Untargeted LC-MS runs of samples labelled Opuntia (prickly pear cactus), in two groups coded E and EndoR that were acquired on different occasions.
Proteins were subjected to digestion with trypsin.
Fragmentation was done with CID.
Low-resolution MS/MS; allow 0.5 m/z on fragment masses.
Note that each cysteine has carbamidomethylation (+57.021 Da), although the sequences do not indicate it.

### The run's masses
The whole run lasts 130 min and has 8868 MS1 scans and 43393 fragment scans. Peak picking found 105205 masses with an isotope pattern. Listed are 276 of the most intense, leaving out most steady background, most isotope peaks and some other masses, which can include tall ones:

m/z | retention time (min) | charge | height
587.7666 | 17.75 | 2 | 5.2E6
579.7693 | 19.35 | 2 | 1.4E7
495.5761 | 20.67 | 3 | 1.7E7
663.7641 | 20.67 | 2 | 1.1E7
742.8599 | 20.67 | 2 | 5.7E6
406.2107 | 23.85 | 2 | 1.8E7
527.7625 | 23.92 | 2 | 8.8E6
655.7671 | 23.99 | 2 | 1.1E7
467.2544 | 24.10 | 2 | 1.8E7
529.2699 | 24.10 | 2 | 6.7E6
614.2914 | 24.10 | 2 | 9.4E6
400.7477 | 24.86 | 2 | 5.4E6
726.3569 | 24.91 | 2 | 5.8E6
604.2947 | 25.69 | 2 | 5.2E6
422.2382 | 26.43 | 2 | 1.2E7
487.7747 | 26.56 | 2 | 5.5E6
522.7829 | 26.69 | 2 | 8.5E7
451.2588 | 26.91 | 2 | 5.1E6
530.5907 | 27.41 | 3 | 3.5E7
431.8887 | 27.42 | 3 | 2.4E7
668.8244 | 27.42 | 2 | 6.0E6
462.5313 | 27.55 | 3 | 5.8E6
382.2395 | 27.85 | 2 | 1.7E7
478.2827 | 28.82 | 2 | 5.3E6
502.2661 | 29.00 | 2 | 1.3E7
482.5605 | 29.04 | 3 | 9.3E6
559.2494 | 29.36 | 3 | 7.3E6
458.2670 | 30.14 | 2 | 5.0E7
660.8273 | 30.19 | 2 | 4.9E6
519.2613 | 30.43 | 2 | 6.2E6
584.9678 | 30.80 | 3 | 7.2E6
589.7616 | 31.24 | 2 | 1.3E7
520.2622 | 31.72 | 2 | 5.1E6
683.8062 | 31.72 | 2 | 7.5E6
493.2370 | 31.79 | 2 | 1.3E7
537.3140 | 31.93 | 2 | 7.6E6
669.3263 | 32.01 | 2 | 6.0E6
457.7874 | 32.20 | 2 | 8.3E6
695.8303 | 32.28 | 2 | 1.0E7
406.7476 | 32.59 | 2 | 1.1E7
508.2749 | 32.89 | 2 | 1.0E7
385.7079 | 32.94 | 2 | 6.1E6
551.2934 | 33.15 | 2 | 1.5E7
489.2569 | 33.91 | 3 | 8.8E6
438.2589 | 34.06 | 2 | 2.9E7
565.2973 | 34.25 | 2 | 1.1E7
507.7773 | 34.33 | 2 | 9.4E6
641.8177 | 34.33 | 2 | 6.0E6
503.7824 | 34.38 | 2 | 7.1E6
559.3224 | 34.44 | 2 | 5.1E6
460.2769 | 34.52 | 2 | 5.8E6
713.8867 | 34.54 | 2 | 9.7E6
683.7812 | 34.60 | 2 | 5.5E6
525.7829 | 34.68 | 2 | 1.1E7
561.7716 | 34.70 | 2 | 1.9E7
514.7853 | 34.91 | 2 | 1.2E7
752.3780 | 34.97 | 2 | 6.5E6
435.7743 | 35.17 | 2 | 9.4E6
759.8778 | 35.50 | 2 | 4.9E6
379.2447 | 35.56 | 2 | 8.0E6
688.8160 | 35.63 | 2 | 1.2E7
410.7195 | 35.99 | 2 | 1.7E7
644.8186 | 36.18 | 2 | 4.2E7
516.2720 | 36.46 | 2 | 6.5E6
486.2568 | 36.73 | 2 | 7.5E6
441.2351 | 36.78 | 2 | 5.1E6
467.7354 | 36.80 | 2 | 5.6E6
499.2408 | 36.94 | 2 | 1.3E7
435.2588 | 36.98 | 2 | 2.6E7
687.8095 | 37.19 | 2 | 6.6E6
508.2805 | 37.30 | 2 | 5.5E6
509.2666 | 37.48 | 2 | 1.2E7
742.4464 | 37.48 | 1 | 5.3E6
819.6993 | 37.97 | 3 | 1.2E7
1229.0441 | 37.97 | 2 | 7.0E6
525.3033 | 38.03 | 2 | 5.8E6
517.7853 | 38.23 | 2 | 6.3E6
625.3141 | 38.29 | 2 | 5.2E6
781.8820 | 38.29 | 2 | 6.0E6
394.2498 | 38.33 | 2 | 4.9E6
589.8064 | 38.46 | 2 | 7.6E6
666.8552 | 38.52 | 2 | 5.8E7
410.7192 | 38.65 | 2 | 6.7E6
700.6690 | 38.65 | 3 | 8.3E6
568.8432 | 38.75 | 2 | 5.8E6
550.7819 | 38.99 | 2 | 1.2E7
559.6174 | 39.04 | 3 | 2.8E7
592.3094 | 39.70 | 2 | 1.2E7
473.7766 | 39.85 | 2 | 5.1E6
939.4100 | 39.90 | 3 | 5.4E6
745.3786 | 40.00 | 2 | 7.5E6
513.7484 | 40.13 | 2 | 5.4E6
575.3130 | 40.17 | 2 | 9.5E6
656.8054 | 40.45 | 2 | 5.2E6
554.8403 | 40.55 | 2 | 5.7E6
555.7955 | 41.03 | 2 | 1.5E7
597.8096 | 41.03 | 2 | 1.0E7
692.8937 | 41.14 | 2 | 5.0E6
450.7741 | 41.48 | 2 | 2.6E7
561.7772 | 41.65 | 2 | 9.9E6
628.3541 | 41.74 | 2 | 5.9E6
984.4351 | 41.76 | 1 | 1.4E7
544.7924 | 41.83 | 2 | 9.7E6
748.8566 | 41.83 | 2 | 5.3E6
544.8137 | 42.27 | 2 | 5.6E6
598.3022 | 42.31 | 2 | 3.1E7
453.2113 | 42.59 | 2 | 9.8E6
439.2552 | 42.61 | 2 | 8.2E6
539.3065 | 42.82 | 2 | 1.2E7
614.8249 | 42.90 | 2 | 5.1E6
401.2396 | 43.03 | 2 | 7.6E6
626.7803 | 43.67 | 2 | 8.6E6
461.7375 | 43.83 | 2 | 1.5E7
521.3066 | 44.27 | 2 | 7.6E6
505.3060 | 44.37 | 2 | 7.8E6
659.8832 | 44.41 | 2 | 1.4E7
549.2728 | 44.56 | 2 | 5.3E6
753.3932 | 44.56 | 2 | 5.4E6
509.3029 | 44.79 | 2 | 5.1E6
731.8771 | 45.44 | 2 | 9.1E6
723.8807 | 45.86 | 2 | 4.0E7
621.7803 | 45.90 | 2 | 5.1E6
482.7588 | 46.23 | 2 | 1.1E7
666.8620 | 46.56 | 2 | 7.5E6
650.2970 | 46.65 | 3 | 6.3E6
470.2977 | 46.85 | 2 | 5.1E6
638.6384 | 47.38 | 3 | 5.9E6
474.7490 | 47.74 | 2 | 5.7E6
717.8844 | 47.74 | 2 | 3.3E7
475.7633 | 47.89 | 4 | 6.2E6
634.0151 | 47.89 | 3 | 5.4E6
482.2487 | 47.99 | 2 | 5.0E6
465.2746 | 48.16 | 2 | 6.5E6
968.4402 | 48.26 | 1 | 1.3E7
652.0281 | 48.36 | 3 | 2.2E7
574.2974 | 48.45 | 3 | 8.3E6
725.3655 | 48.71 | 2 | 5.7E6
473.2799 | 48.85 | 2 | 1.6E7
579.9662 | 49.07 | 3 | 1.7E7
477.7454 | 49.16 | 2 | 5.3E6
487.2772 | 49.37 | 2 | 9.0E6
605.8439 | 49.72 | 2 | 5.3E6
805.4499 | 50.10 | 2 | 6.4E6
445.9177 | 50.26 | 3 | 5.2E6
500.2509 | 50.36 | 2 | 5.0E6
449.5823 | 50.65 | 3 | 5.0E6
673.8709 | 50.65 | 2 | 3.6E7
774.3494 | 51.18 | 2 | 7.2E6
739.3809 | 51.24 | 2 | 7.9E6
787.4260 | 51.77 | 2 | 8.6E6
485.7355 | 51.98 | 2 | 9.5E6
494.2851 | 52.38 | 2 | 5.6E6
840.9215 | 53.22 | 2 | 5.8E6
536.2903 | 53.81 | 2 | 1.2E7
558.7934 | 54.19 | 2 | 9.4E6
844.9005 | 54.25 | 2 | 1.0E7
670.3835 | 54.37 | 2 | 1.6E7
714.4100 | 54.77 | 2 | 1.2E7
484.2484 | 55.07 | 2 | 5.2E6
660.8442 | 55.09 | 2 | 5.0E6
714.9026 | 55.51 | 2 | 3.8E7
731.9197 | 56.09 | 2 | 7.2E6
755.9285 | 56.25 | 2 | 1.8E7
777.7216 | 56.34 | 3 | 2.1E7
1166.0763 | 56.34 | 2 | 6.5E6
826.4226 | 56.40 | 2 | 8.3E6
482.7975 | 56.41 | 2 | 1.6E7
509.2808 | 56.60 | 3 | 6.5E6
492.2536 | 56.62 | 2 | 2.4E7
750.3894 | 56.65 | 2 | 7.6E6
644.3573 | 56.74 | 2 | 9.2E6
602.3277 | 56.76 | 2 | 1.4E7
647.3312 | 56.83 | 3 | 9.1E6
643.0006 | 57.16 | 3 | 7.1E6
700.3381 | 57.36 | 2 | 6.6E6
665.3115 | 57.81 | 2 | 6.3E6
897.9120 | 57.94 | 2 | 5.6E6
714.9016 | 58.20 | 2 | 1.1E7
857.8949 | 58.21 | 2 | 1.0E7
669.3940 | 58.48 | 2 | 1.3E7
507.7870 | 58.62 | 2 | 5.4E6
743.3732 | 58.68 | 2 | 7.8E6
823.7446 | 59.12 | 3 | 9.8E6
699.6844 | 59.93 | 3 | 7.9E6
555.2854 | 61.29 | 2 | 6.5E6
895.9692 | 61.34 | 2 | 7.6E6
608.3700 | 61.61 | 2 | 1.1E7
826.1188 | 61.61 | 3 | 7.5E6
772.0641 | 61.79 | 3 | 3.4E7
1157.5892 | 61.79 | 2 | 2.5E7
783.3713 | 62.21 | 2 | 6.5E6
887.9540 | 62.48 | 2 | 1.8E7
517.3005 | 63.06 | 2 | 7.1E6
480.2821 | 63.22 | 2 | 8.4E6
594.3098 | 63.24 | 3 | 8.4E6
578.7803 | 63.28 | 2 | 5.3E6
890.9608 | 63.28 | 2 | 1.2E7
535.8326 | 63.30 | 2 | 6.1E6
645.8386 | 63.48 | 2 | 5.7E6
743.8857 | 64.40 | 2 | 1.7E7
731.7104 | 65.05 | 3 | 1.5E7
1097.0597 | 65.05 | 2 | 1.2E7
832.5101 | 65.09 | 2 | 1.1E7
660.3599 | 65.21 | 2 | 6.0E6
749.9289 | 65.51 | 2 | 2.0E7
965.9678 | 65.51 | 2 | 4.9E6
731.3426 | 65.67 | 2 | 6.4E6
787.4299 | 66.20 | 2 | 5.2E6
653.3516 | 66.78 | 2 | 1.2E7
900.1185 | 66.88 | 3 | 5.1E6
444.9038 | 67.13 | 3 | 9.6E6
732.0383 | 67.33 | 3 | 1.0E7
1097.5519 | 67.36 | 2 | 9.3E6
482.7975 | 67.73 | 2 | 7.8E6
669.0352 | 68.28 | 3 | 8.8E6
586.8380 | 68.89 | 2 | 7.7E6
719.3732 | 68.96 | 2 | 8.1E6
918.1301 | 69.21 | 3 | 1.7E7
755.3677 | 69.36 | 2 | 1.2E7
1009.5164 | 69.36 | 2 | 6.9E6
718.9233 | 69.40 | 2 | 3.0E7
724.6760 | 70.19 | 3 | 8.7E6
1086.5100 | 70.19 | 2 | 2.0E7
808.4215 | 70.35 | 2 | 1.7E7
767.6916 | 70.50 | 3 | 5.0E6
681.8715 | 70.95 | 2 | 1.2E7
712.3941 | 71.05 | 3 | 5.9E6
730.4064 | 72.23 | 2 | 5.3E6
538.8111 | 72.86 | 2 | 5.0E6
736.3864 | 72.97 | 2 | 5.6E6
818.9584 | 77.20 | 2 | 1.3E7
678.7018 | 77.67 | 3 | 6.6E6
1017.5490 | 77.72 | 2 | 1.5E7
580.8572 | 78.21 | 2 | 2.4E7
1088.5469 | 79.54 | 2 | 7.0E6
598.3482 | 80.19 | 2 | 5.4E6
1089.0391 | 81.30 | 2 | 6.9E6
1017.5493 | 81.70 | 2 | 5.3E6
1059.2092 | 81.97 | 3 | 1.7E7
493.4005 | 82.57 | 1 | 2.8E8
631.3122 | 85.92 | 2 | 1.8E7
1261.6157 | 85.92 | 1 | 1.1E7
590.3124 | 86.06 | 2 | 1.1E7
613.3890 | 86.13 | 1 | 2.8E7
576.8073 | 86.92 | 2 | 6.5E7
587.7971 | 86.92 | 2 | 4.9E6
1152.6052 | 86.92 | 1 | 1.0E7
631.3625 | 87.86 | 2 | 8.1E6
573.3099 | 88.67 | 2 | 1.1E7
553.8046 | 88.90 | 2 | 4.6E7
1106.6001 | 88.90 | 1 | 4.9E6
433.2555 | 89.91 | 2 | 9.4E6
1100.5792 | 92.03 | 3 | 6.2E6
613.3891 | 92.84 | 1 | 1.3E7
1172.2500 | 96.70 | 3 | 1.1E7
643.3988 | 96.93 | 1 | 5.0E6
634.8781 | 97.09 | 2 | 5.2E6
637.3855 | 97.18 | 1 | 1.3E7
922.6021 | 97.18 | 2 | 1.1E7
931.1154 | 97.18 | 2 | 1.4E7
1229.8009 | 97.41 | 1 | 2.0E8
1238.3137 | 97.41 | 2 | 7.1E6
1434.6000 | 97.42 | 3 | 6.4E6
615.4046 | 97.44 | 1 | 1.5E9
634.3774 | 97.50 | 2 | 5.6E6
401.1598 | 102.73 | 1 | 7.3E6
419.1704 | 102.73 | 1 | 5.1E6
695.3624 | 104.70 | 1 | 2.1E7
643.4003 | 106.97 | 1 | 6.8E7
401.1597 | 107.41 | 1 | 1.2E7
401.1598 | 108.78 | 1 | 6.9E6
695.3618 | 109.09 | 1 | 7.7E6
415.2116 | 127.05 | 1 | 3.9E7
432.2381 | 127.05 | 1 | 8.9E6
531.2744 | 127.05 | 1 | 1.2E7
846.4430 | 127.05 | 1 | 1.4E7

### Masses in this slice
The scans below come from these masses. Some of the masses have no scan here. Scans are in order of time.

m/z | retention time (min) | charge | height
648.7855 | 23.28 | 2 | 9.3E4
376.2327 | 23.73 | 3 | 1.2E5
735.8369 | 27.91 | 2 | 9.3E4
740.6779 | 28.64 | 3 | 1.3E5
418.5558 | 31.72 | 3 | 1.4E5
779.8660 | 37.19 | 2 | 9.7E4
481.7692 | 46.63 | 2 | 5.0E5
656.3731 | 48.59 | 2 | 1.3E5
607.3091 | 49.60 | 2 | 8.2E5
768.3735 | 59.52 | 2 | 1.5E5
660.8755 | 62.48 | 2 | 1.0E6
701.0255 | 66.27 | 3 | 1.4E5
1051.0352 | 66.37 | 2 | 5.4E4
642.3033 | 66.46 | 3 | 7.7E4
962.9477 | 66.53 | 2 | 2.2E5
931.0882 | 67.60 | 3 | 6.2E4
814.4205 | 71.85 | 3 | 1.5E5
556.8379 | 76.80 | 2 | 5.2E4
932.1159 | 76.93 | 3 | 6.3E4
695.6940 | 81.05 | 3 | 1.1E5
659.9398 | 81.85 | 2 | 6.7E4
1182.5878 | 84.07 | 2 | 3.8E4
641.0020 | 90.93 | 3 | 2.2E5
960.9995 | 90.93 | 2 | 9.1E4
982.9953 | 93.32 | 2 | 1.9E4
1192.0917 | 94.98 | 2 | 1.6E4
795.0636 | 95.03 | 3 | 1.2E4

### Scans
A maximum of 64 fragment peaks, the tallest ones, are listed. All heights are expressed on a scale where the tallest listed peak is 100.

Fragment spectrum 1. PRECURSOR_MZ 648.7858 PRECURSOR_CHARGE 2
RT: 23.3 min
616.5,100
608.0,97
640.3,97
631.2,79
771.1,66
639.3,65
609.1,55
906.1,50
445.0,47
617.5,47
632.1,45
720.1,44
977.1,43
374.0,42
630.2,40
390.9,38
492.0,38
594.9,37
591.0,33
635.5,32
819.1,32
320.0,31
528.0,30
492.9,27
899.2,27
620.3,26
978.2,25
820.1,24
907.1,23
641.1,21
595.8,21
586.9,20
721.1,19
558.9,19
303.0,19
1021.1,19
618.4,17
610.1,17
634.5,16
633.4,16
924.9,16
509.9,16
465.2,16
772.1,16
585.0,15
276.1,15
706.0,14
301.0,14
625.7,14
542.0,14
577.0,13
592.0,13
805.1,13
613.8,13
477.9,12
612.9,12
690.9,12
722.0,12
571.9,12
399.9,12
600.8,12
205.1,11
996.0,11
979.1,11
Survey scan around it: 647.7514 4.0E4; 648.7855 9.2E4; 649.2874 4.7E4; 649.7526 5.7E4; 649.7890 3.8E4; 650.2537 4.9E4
Top hit: M(+15.99)GDASVEVTDEK
Reliability: 99%
Annotated peaks: 276.1 is y2+ | 492.0 is y4+ | 591.0 is y5+ | 720.1 is y6+ | 819.1 is y7+ | 977.1 is y9+ | 320.0 is b3+ | 477.9 is b5+ | 577.0 is b6+ | 706.0 is b7+ | 805.1 is b8+ | 1021.1 is b10+ | 558.9 is b6-H2O+ | 390.9 is y3+ or b4+ | 906.1 is y8+ or b9+ | 592.0 is y5+ M+1 | 721.1 is y6+ M+1 | 978.2 is y9+ M+1

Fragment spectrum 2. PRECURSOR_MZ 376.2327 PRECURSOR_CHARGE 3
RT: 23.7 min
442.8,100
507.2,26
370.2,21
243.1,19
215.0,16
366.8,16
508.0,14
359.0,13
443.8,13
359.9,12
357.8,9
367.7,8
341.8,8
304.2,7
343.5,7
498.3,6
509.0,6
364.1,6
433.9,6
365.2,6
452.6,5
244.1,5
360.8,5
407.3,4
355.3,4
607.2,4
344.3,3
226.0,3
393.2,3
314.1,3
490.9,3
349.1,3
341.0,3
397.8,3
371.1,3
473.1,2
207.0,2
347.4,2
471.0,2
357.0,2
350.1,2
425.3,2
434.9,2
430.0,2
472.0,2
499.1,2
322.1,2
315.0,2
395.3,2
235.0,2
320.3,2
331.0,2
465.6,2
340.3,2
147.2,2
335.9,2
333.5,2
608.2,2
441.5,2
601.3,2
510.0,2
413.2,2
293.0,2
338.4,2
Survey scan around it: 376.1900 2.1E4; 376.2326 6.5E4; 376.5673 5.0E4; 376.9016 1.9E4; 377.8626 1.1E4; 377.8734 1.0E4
Top hit: IEAVIQTKPK
Reliability: 99%
Annotated peaks: 357.8 is y6++ | 507.2 is y9++ | 243.1 is b2+ | 314.1 is b3+ | 215.0 is a2+

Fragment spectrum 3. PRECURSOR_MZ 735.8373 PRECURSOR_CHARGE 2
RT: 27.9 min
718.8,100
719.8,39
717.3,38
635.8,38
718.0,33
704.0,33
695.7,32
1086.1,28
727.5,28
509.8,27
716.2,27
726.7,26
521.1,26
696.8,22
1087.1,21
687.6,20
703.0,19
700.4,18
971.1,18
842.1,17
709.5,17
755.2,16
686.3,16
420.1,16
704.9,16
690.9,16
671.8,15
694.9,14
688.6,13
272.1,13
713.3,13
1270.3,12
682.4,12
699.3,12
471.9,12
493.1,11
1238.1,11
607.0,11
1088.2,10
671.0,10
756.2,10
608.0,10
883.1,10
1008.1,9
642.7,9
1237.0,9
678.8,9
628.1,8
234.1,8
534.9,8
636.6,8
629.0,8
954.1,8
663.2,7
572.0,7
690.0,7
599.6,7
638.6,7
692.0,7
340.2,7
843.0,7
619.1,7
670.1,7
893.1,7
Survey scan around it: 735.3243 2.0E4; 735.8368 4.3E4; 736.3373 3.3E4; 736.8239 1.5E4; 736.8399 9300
Top hit: SLAIDESSM(+15.99)TGESK
Reliability: 98%
Annotated peaks: 234.1 is y2+ | 420.1 is y4+ | 521.1 is y5+ | 755.2 is y7+ | 842.1 is y8+ | 971.1 is y9+ | 1086.1 is y10+ | 1270.3 is y12+ | 635.8 is y12++ | 272.1 is b3+ | 716.2 is b7+ | 954.1 is y9-NH3+ | 726.7 is precursor-H2O++ | 756.2 is y7+ M+1 | 843.0 is y8+ M+1 | 1087.1 is y10+ M+1

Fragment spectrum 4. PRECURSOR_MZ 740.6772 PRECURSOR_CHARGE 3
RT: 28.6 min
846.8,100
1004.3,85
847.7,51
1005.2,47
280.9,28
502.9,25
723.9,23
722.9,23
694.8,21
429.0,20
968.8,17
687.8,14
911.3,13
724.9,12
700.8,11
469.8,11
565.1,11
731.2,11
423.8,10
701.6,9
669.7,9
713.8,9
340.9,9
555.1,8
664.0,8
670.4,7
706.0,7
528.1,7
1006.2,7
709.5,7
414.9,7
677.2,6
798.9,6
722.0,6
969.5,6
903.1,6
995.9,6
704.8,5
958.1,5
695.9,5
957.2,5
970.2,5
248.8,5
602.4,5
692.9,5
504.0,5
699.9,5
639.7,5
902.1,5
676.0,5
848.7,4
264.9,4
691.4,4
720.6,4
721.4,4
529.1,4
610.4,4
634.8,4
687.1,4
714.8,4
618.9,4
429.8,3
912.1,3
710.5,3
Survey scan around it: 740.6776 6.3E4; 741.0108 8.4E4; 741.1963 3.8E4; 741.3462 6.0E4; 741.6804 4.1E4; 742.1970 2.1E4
Top hit: IVADEPGADDEPEGNQHVTAR
Reliability: 85%
Runners-up: anything else [15%]
Annotated peaks: 555.1 is y10++ | 846.8 is y16++ | 911.3 is y17++ | 968.8 is y18++ | 1004.3 is y19++ | 669.7 is b13++ | 565.1 is y16+++ or y5-H2O+

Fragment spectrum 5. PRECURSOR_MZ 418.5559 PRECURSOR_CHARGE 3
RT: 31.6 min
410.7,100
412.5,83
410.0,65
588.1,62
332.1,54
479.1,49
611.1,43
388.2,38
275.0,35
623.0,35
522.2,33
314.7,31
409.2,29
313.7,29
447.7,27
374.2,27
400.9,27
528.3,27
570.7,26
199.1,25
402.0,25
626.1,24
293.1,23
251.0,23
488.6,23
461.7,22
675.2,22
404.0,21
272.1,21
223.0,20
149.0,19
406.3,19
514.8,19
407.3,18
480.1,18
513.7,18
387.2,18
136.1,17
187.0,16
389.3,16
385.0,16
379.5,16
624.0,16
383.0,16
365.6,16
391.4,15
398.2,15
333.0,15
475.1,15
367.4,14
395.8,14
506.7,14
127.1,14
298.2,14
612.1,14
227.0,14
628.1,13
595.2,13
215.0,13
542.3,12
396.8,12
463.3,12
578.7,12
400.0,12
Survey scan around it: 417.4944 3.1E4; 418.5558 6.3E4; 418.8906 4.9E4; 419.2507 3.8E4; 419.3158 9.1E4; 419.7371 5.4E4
Top hit: LKQEEFFGGAK
Reliability: 70%
Runners-up: anything else [30%]
Annotated peaks: 275.0 is y3+ | 332.1 is y4+ | 479.1 is y5+ | 626.1 is y6+ | 313.7 is y6++ | 506.7 is y9++ | 570.7 is y10++ | 628.1 is b5+ | 314.7 is b5++ | 388.2 is b6++ | 461.7 is b7++ | 412.5 is precursor-H2O+++ | 480.1 is y5+ M+1

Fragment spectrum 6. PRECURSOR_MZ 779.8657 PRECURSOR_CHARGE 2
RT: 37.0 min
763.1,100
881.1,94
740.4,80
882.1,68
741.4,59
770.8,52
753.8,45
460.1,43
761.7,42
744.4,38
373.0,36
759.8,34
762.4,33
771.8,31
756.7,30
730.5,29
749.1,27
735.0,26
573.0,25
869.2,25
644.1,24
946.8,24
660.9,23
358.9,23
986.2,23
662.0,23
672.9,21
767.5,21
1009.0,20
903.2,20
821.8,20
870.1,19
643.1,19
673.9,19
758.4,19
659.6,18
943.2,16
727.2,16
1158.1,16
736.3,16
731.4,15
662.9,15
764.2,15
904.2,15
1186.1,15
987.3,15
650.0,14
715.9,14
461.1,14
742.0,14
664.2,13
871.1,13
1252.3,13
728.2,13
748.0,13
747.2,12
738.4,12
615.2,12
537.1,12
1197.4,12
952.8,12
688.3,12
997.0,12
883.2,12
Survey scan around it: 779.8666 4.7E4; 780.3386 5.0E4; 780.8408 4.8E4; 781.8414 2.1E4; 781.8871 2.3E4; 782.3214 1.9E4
Top hit: DVDAGDGPTSALSPEK
Reliability: 99%
Annotated peaks: 373.0 is y3+ | 460.1 is y4+ | 644.1 is y6+ | 615.2 is y13++ | 672.9 is y14++ | 727.2 is b8+ | 986.2 is b11+ | 573.0 is b6+ or y5+ | 770.8 is precursor-H2O++ | 461.1 is y4+ M+1 | 987.3 is b11+ M+1

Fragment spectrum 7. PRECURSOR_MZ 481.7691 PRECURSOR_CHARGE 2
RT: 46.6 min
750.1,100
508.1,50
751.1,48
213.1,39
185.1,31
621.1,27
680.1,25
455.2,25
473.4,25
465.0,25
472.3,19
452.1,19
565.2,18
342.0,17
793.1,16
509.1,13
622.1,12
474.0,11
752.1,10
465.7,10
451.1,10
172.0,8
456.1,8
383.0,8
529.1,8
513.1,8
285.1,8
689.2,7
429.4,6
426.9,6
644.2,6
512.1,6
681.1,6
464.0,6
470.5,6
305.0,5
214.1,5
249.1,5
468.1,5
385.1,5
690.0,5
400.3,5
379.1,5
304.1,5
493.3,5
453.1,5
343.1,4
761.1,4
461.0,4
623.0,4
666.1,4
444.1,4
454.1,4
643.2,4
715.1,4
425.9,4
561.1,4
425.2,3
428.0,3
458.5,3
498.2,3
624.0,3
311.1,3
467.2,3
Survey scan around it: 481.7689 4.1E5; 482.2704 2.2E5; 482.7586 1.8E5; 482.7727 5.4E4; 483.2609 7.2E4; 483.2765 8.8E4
Top hit: LVELGFER
Reliability: 99%
Annotated peaks: 304.1 is y2+ | 451.1 is y3+ | 508.1 is y4+ | 621.1 is y5+ | 311.1 is y5++ | 750.1 is y6+ | 213.1 is b2+ | 342.0 is b3+ | 455.2 is b4+ | 512.1 is b5+ | 185.1 is a2+ | 456.1 is b4+ M+1 | 509.1 is y4+ M+1 | 622.1 is y5+ M+1 | 751.1 is y6+ M+1

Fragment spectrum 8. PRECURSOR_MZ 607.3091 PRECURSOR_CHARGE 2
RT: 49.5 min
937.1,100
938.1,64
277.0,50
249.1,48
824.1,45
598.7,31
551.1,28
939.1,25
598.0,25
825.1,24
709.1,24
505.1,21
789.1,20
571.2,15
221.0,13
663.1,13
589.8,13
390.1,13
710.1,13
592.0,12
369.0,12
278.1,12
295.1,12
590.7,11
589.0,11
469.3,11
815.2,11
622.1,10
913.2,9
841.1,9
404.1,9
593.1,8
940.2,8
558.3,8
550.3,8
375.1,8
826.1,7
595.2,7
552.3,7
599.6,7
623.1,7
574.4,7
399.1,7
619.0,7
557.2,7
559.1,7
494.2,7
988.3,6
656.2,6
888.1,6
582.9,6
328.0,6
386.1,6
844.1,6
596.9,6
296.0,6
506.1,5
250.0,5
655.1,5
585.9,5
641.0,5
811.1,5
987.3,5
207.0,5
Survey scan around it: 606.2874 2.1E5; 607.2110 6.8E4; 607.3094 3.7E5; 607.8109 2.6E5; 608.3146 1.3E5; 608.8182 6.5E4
Top hit: LYLDSAFEQK
Reliability: 99%
Annotated peaks: 404.1 is y3+ | 551.1 is y4+ | 622.1 is y5+ | 709.1 is y6+ | 824.1 is y7+ | 937.1 is y8+ | 469.3 is y8++ | 277.0 is b2+ | 390.1 is b3+ | 505.1 is b4+ | 592.0 is b5+ | 663.1 is b6+ | 386.1 is y3-H2O+ | 249.1 is a2+ | 598.0 is precursor-H2O++ | 506.1 is b4+ M+1 | 552.3 is y4+ M+1 | 710.1 is y6+ M+1 | 825.1 is y7+ M+1 | 938.1 is y8+ M+1

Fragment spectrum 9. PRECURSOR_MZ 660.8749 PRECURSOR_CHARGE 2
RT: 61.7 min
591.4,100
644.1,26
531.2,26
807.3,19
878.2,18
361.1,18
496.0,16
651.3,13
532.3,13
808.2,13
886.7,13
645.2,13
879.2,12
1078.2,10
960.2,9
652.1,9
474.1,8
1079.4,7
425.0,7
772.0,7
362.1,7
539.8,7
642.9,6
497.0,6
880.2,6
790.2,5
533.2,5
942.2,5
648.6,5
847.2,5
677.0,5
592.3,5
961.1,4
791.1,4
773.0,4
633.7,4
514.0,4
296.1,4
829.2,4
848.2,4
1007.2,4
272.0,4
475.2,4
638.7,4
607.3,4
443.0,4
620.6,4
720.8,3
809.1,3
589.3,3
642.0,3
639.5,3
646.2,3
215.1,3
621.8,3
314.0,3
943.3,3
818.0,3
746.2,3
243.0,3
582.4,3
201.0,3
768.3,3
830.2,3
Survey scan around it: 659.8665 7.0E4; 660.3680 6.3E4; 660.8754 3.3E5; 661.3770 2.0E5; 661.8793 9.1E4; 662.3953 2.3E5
Top hit: EIAEAYLGITIK
Reliability: 99%
Annotated peaks: 361.1 is y3+ | 474.1 is y4+ | 531.2 is y5+ | 644.1 is y6+ | 807.3 is y7+ | 878.2 is y8+ | 1007.2 is y9+ | 1078.2 is y10+ | 314.0 is b3+ | 443.0 is b4+ | 677.0 is b6+ | 847.2 is b8+ | 960.2 is b9+ | 296.1 is b3-H2O+ | 425.0 is b4-H2O+ | 496.0 is b5-H2O+ | 829.2 is b8-H2O+ | 942.2 is b9-H2O+ | 497.0 is b5-H2O+ M+1 | 645.2 is y6+ M+1 | 830.2 is b8-H2O+ M+1 | 879.2 is y8+ M+1 | 943.3 is b9-H2O+ M+1 | 961.1 is b9+ M+1 | 1079.4 is y10+ M+1

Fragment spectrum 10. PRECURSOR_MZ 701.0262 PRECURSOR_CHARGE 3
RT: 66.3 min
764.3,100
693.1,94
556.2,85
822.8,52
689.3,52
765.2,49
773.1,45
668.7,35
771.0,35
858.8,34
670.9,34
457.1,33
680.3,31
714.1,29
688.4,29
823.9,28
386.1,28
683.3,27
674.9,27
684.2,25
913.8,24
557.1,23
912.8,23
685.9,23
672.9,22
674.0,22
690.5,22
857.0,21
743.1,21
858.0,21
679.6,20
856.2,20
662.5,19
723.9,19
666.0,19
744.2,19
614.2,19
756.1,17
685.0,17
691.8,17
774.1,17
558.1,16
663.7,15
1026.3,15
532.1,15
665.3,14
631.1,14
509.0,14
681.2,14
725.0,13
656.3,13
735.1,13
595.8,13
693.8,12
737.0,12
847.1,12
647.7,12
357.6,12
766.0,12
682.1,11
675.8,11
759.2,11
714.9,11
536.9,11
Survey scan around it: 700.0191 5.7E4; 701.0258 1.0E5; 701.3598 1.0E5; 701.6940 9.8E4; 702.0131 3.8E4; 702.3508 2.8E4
Top hit: AGELTAAELDNLM(+15.99)TVVANPR
Reliability: 90%
Annotated peaks: 386.1 is y3+ | 457.1 is y4+ | 556.2 is y5+ | 756.1 is y7+ | 680.3 is y12++ | 614.2 is b7+ | 743.1 is b8+ | 856.2 is b9+ | 723.9 is b14++ | 773.1 is b15++ | 822.8 is b16++ | 858.8 is b17++ | 764.3 is b15-H2O++ | 557.1 is y5+ M+1

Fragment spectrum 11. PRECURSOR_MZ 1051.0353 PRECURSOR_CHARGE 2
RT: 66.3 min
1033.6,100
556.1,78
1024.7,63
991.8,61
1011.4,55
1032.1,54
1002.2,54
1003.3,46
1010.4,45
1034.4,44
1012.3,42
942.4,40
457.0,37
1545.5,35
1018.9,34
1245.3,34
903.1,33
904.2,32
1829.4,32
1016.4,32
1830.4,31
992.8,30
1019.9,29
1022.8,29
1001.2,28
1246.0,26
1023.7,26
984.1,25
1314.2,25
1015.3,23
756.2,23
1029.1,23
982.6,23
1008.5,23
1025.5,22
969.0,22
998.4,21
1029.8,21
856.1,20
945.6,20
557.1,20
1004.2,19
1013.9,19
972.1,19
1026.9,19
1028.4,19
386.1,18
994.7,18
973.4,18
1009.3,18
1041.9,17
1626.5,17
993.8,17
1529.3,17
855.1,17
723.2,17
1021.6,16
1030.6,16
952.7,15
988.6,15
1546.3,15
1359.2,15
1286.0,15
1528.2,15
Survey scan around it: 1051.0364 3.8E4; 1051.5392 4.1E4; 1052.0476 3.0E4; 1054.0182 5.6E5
The same neutral mass as scan 10, in a different charge state and at about the same time. The peaks in common include scan 10's b9+, y3+, y4+, y5+ and y7+.
Top hit: AGELTAAELDNLM(+15.99)TVVANPR
Reliability: 99%
Annotated peaks: 386.1 is y3+ | 457.0 is y4+ | 556.1 is y5+ | 756.2 is y7+ | 903.1 is y8+ | 1016.4 is y9+ | 1245.3 is y11+ | 1015.3 is y19++ | 856.1 is b9+ | 1545.5 is b15+ | 998.4 is y9-H2O+ | 1626.5 is b16-H2O+ | 1041.9 is precursor-H2O++ | 557.1 is y5+ M+1 | 1546.3 is b15+ M+1

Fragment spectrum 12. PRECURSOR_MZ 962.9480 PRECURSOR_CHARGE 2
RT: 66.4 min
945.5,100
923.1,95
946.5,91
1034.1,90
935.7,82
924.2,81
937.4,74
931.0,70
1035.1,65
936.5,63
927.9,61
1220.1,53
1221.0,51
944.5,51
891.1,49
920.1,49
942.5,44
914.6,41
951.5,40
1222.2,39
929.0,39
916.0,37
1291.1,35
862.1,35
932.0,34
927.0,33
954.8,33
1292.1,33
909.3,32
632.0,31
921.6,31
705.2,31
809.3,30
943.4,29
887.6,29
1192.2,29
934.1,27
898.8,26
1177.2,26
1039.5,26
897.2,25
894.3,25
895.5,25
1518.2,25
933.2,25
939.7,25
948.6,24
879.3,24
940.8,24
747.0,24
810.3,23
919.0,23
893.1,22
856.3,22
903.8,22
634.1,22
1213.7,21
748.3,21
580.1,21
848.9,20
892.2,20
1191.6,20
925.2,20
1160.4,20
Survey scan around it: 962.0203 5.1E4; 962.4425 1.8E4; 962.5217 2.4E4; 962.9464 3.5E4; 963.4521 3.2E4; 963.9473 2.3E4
Top hit: CFVGGLAWATDDQSLER
Reliability: 90%
Annotated peaks: 632.0 is y5+ | 747.0 is y6+ | 862.1 is y7+ | 1034.1 is y9+ | 1220.1 is y10+ | 1291.1 is y11+ | 809.3 is y15++ | 634.1 is b6+ | 705.2 is b7+ | 891.1 is b8+ | 892.2 is b8+ M+1 | 1035.1 is y9+ M+1 | 1221.0 is y10+ M+1 | 1292.1 is y11+ M+1

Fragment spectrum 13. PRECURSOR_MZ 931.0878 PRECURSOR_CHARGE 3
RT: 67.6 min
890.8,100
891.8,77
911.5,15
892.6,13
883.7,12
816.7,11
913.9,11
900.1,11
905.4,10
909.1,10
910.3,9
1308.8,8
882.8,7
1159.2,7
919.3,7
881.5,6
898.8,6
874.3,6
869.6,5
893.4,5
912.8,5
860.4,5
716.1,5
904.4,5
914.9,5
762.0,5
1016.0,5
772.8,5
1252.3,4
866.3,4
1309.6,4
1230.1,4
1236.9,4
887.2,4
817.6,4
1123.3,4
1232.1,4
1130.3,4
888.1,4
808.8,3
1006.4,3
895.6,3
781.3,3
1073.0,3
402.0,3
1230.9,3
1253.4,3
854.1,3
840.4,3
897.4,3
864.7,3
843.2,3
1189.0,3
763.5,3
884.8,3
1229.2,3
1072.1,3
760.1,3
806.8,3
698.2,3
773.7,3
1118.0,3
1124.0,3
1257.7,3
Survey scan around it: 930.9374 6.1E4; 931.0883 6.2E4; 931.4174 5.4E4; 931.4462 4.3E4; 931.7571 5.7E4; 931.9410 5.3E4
Top hit: YITDEM(+15.99)LHAAAESLASYM(+15.99)TDEEIR
Reliability: 99%
Annotated peaks: 909.1 is y7+ | 1159.2 is y9+ | 781.3 is b14++ | 816.7 is b15++ | 860.4 is b16++ | 1123.3 is b20++ | 1252.3 is b22++ | 1308.8 is b23++

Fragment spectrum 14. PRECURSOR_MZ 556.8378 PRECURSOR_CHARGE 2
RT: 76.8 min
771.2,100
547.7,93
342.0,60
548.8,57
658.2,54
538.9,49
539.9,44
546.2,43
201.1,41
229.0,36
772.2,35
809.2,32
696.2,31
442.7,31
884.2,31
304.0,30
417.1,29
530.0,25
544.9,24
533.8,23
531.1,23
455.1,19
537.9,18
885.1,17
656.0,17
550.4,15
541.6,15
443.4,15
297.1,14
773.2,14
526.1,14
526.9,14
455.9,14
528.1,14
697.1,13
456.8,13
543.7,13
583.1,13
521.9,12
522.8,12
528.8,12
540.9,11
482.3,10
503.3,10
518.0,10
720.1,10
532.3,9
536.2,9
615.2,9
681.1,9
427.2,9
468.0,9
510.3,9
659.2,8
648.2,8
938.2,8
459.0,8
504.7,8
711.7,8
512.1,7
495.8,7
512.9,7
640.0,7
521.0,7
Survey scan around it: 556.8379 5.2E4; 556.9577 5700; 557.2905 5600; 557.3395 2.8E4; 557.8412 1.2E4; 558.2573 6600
Top hit: DLILQLIER
Reliability: 50%
Runners-up: DILLQILER [50%]
These differ only by I and L, which have the same mass.
Annotated peaks for the leading candidate: 304.0 is y2+ | 417.1 is y3+ | 530.0 is y4+ | 658.2 is y5+ | 771.2 is y6+ | 884.2 is y7+ | 442.7 is y7++ | 229.0 is b2+ | 342.0 is b3+ | 455.1 is b4+ | 583.1 is b5+ | 696.2 is b6+ | 809.2 is b7+ | 938.2 is b8+ | 512.1 is y4-H2O+ | 640.0 is y5-H2O+ | 201.1 is a2+ | 547.7 is precursor-H2O++ | 659.2 is y5+ M+1 | 697.1 is b6+ M+1 | 772.2 is y6+ M+1 | 885.1 is y7+ M+1

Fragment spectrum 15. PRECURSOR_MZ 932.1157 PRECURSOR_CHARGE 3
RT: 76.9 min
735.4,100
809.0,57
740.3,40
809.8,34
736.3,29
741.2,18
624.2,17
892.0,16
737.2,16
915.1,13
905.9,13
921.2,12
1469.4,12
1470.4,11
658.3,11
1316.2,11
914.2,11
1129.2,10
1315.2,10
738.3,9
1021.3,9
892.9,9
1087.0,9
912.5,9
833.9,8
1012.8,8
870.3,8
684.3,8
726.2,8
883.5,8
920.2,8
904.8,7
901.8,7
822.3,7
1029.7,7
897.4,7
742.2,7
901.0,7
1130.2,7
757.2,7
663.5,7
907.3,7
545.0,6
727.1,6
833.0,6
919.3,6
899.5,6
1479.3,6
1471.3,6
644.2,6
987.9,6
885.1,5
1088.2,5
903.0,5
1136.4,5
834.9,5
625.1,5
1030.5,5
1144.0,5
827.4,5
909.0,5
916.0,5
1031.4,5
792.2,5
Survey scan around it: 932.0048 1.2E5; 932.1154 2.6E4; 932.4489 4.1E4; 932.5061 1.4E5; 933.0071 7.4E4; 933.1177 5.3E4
Top hit: none found

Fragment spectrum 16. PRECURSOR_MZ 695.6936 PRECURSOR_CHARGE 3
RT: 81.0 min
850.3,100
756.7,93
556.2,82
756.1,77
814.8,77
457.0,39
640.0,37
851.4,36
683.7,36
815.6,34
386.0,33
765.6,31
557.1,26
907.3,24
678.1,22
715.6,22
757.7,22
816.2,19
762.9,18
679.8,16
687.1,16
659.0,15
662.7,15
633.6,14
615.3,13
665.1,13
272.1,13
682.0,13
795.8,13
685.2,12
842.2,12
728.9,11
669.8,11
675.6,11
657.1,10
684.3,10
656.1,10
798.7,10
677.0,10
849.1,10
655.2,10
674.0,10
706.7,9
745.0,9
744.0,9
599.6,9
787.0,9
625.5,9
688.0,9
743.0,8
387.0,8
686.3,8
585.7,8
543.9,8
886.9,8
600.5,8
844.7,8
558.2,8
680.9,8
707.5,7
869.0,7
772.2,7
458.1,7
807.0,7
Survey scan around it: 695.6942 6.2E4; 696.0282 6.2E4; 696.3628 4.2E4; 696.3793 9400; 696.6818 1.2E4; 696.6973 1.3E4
Relative to scan 11, the neutral mass is about 16.00 Da lighter. Shared peaks include scan 11's y3+, y4+, y5+ and y7+.
Top hit: AGELTAAELDNLMTVVANPR
Reliability: 99%
Annotated peaks: 272.1 is y2+ | 386.0 is y3+ | 457.0 is y4+ | 556.2 is y5+ | 655.2 is y6+ | 756.1 is y7+ | 615.3 is y11++ | 772.2 is y14++ | 599.6 is b12++ | 665.1 is b13++ | 765.6 is b15++ | 814.8 is b16++ | 850.3 is b17++ | 907.3 is b18++ | 387.0 is y3+ M+1 | 458.1 is y4+ M+1 | 557.1 is y5+ M+1

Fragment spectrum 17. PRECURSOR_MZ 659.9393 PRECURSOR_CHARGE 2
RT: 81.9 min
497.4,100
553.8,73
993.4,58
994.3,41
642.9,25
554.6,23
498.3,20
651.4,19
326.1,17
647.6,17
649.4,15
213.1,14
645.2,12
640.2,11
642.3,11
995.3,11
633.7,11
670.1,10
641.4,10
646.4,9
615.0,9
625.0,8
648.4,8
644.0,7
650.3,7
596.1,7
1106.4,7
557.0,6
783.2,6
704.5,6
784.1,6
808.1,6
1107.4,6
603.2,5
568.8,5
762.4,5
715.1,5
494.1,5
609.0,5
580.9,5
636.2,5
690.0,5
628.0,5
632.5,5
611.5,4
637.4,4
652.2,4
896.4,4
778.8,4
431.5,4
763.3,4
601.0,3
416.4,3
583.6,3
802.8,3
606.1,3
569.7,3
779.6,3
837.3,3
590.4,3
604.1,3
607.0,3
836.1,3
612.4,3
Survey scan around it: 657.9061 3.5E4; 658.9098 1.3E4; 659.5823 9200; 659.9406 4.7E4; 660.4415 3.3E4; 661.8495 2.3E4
Top hit: VILPIILPALEK
Reliability: 99%
Annotated peaks: 670.1 is y6+ | 896.4 is y8+ | 993.4 is y9+ | 497.4 is y9++ | 553.8 is y10++ | 213.1 is b2+ | 326.1 is b3+ | 649.4 is b6+ | 762.4 is b7+ | 650.3 is b6+ M+1 | 994.3 is y9+ M+1

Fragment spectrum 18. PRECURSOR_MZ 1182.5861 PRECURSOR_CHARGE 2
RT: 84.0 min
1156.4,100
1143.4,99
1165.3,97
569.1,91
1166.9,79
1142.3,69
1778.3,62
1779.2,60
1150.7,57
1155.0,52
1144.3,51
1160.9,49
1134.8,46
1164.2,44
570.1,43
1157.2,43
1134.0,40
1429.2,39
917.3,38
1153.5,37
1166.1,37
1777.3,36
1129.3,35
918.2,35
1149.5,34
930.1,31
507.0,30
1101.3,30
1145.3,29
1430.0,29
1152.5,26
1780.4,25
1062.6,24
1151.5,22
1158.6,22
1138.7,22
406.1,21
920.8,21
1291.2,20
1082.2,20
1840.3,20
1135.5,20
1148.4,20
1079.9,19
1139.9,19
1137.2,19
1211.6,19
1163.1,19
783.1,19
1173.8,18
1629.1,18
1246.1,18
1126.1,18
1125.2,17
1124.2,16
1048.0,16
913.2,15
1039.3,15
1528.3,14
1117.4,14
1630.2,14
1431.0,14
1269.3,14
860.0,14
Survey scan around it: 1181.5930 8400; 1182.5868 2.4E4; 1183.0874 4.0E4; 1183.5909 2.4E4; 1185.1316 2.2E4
Top hit: (-17.03)-QPQSTPLTVEEQIM(+15.99)TIYTGTK
Reliability: 90%
Annotated peaks: 569.1 is y5+ | 920.8 is y16++ | 507.0 is b5-H2O+ | 406.1 is y4+ or b4-H2O+ | 1173.8 is precursor-H2O++ | 570.1 is y5+ M+1

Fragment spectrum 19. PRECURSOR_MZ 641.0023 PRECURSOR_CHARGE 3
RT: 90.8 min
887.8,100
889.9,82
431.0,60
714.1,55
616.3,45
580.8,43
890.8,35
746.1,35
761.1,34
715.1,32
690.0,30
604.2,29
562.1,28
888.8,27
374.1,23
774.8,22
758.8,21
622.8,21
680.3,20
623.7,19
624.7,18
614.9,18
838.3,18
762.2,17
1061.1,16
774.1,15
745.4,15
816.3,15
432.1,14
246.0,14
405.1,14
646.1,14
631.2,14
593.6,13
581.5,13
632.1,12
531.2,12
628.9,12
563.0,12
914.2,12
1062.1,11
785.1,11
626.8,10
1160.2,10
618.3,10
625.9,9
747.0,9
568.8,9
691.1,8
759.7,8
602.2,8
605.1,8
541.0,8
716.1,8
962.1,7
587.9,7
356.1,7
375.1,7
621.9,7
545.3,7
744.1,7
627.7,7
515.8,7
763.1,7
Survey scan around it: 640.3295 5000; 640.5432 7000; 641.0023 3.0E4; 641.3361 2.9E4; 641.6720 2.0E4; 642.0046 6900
Top hit: AAFDPLVAEFVAQMGQVK
Reliability: 99%
Annotated peaks: 246.0 is y2+ | 374.1 is y3+ | 431.0 is y4+ | 562.1 is y5+ | 690.0 is y6+ | 761.1 is y7+ | 568.8 is y10++ | 604.2 is y11++ | 758.8 is y14++ | 816.3 is y15++ | 889.9 is y16++ | 405.1 is b4+ | 614.9 is b6+ | 714.1 is b7+ | 785.1 is b8+ | 914.2 is b9+ | 1061.1 is b10+ | 531.2 is b10++ | 1160.2 is b11+ | 580.8 is b11++ | 616.3 is b12++ | 680.3 is b13++ | 746.1 is b14++ | 774.1 is b15++ | 838.3 is b16++ | 887.8 is b17++ | 356.1 is y3-H2O+ | 744.1 is y7-NH3+ | 375.1 is y3+ M+1 | 432.1 is y4+ M+1 | 563.0 is y5+ M+1 | 691.1 is y6+ M+1 | 715.1 is b7+ M+1 | 762.2 is y7+ M+1 | 1062.1 is b10+ M+1

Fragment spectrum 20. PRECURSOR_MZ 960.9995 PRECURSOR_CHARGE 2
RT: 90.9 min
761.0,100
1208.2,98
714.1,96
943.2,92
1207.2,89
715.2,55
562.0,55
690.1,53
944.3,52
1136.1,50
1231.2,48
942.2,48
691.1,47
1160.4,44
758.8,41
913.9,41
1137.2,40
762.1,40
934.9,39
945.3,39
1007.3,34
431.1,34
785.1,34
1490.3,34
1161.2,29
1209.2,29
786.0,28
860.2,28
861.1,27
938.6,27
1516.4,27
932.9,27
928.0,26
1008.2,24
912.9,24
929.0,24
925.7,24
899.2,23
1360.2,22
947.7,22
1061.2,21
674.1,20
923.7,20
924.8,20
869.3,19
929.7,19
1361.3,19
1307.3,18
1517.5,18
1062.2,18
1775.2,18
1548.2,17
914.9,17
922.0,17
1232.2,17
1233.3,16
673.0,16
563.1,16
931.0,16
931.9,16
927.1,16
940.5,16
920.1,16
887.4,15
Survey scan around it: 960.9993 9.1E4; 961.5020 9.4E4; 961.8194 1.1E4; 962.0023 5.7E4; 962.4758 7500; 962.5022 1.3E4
The same neutral mass as scan 19, at another charge and at about the same time. Recurring here: scan 19's b8+, b10+, b11+, y4+, y5+, y6+, y7+ and y14++.
Top hit: AAFDPLVAEFVAQMGQVK
Reliability: 99%
Annotated peaks: 431.1 is y4+ | 562.0 is y5+ | 690.1 is y6+ | 761.0 is y7+ | 860.2 is y8+ | 1007.3 is y9+ | 1136.1 is y10+ | 1207.2 is y11+ | 1516.4 is y14+ | 758.8 is y14++ | 714.1 is b7+ | 785.1 is b8+ | 1061.2 is b10+ | 1160.4 is b11+ | 1231.2 is b12+ | 1490.3 is b14+ | 673.0 is y6-NH3+ | 563.1 is y5+ M+1 | 715.2 is b7+ M+1 | 762.1 is y7+ M+1 | 1008.2 is y9+ M+1 | 1062.2 is b10+ M+1 | 1137.2 is y10+ M+1 | 1161.2 is b11+ M+1 | 1232.2 is b12+ M+1 | 1517.5 is y14+ M+1

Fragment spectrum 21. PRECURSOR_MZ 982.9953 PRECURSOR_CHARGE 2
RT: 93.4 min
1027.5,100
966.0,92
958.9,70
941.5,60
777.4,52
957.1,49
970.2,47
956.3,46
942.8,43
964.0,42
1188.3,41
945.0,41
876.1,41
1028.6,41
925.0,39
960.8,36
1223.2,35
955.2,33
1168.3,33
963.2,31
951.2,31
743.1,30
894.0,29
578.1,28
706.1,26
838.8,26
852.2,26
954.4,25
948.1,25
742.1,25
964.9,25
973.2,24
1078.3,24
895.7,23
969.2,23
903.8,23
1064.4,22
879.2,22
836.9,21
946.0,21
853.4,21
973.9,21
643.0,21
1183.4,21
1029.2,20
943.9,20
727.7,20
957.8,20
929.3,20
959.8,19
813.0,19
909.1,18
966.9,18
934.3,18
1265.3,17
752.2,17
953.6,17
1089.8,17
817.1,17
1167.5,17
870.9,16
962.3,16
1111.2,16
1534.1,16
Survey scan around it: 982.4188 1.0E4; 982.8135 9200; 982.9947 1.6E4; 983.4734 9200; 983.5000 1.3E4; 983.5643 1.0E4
Top hit: (+27.99)-AAFDPLVAEFVAQM(+15.99)GQVK
Reliability: 35%
Runners-up: anything else [65%]
Annotated peaks: 578.1 is y5+ | 706.1 is y6+ | 777.4 is y7+ | 876.1 is y8+ | 1223.2 is y11+ | 643.0 is b6+ | 742.1 is b7+ | 813.0 is b8+ | 1188.3 is b11+ | 973.9 is precursor-H2O++

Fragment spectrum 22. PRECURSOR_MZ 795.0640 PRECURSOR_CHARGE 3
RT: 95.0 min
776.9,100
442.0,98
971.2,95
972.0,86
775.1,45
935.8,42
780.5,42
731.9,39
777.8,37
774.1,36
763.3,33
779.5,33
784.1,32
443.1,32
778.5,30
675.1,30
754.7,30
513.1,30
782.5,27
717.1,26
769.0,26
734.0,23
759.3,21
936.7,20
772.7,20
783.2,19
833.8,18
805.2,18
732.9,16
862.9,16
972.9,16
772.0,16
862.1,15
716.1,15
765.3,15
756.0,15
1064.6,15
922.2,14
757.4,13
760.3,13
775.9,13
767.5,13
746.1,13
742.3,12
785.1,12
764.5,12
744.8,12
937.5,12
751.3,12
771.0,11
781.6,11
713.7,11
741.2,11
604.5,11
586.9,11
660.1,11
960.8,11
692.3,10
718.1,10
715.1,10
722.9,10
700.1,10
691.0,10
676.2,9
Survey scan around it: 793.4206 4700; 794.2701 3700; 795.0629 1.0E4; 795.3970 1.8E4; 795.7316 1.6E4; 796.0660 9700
Top hit: LQAESDSGEFWVLFGGFAPIGR
Reliability: 90%
Annotated peaks: 513.1 is y5+ | 717.1 is y7+ | 774.1 is y8+ | 675.1 is b12++ | 731.9 is b13++ | 805.2 is b14++ | 833.8 is b15++ | 935.8 is b17++ | 442.0 is y4+ or b4+ | 660.1 is y6+ or y12++ | 971.2 is b18++ or y18++ | 718.1 is y7+ M+1

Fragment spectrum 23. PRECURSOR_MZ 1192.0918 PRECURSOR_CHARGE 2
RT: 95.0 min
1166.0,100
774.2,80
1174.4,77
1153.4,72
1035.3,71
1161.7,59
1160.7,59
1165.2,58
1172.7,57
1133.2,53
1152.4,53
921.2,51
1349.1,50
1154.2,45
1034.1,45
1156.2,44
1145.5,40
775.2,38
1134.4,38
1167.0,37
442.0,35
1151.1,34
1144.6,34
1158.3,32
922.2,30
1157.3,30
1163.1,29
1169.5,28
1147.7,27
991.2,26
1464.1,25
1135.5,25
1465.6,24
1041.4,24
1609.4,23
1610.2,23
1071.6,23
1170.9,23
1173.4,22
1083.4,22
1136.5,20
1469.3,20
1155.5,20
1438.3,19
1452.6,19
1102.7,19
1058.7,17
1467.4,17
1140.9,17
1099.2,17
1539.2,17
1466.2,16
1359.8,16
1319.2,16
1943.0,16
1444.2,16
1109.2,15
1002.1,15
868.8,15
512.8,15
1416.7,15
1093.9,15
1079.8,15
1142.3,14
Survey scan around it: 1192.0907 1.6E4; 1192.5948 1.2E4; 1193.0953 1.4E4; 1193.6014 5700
Top hit: LQAESDSGEFWVLFGGFAPIGR
Reliability: 90%
Annotated peaks: 774.2 is y8+ | 921.2 is y9+ | 1071.6 is y20++ | 1609.4 is b14+ | 442.0 is b4+ or y4+ | 775.2 is y8+ M+1 | 922.2 is y9+ M+1 | 1610.2 is b14+ M+1

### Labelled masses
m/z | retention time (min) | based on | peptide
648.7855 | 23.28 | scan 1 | M(+15.99)GDASVEVTDEK
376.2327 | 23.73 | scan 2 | IEAVIQTKPK
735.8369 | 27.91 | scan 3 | SLAIDESSM(+15.99)TGESK
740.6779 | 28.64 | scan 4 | IVADEPGADDEPEGNQHVTAR
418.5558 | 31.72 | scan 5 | LKQEEFFGGAK (uncertain)
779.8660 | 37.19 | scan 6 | DVDAGDGPTSALSPEK
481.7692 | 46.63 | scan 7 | LVELGFER
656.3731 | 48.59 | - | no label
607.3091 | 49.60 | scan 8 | LYLDSAFEQK
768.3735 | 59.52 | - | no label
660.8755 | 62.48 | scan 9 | EIAEAYLGITIK
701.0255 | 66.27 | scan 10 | AGELTAAELDNLM(+15.99)TVVANPR
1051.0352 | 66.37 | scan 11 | AGELTAAELDNLM(+15.99)TVVANPR
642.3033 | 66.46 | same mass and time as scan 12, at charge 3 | CFVGGLAWATDDQSLER
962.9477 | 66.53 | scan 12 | CFVGGLAWATDDQSLER
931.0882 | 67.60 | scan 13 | YITDEM(+15.99)LHAAAESLASYM(+15.99)TDEEIR
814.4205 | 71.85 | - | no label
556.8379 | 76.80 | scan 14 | DLILQLIER (I or L uncertain)
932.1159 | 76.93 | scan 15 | no label
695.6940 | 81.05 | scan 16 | AGELTAAELDNLMTVVANPR
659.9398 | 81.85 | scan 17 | VILPIILPALEK
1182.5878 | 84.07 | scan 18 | (-17.03)-QPQSTPLTVEEQIM(+15.99)TIYTGTK
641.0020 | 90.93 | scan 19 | AAFDPLVAEFVAQMGQVK
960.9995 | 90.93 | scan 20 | AAFDPLVAEFVAQMGQVK
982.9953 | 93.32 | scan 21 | (+27.99)-AAFDPLVAEFVAQM(+15.99)GQVK (only a guess)
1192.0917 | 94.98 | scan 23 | LQAESDSGEFWVLFGGFAPIGR
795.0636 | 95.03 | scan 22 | LQAESDSGEFWVLFGGFAPIGR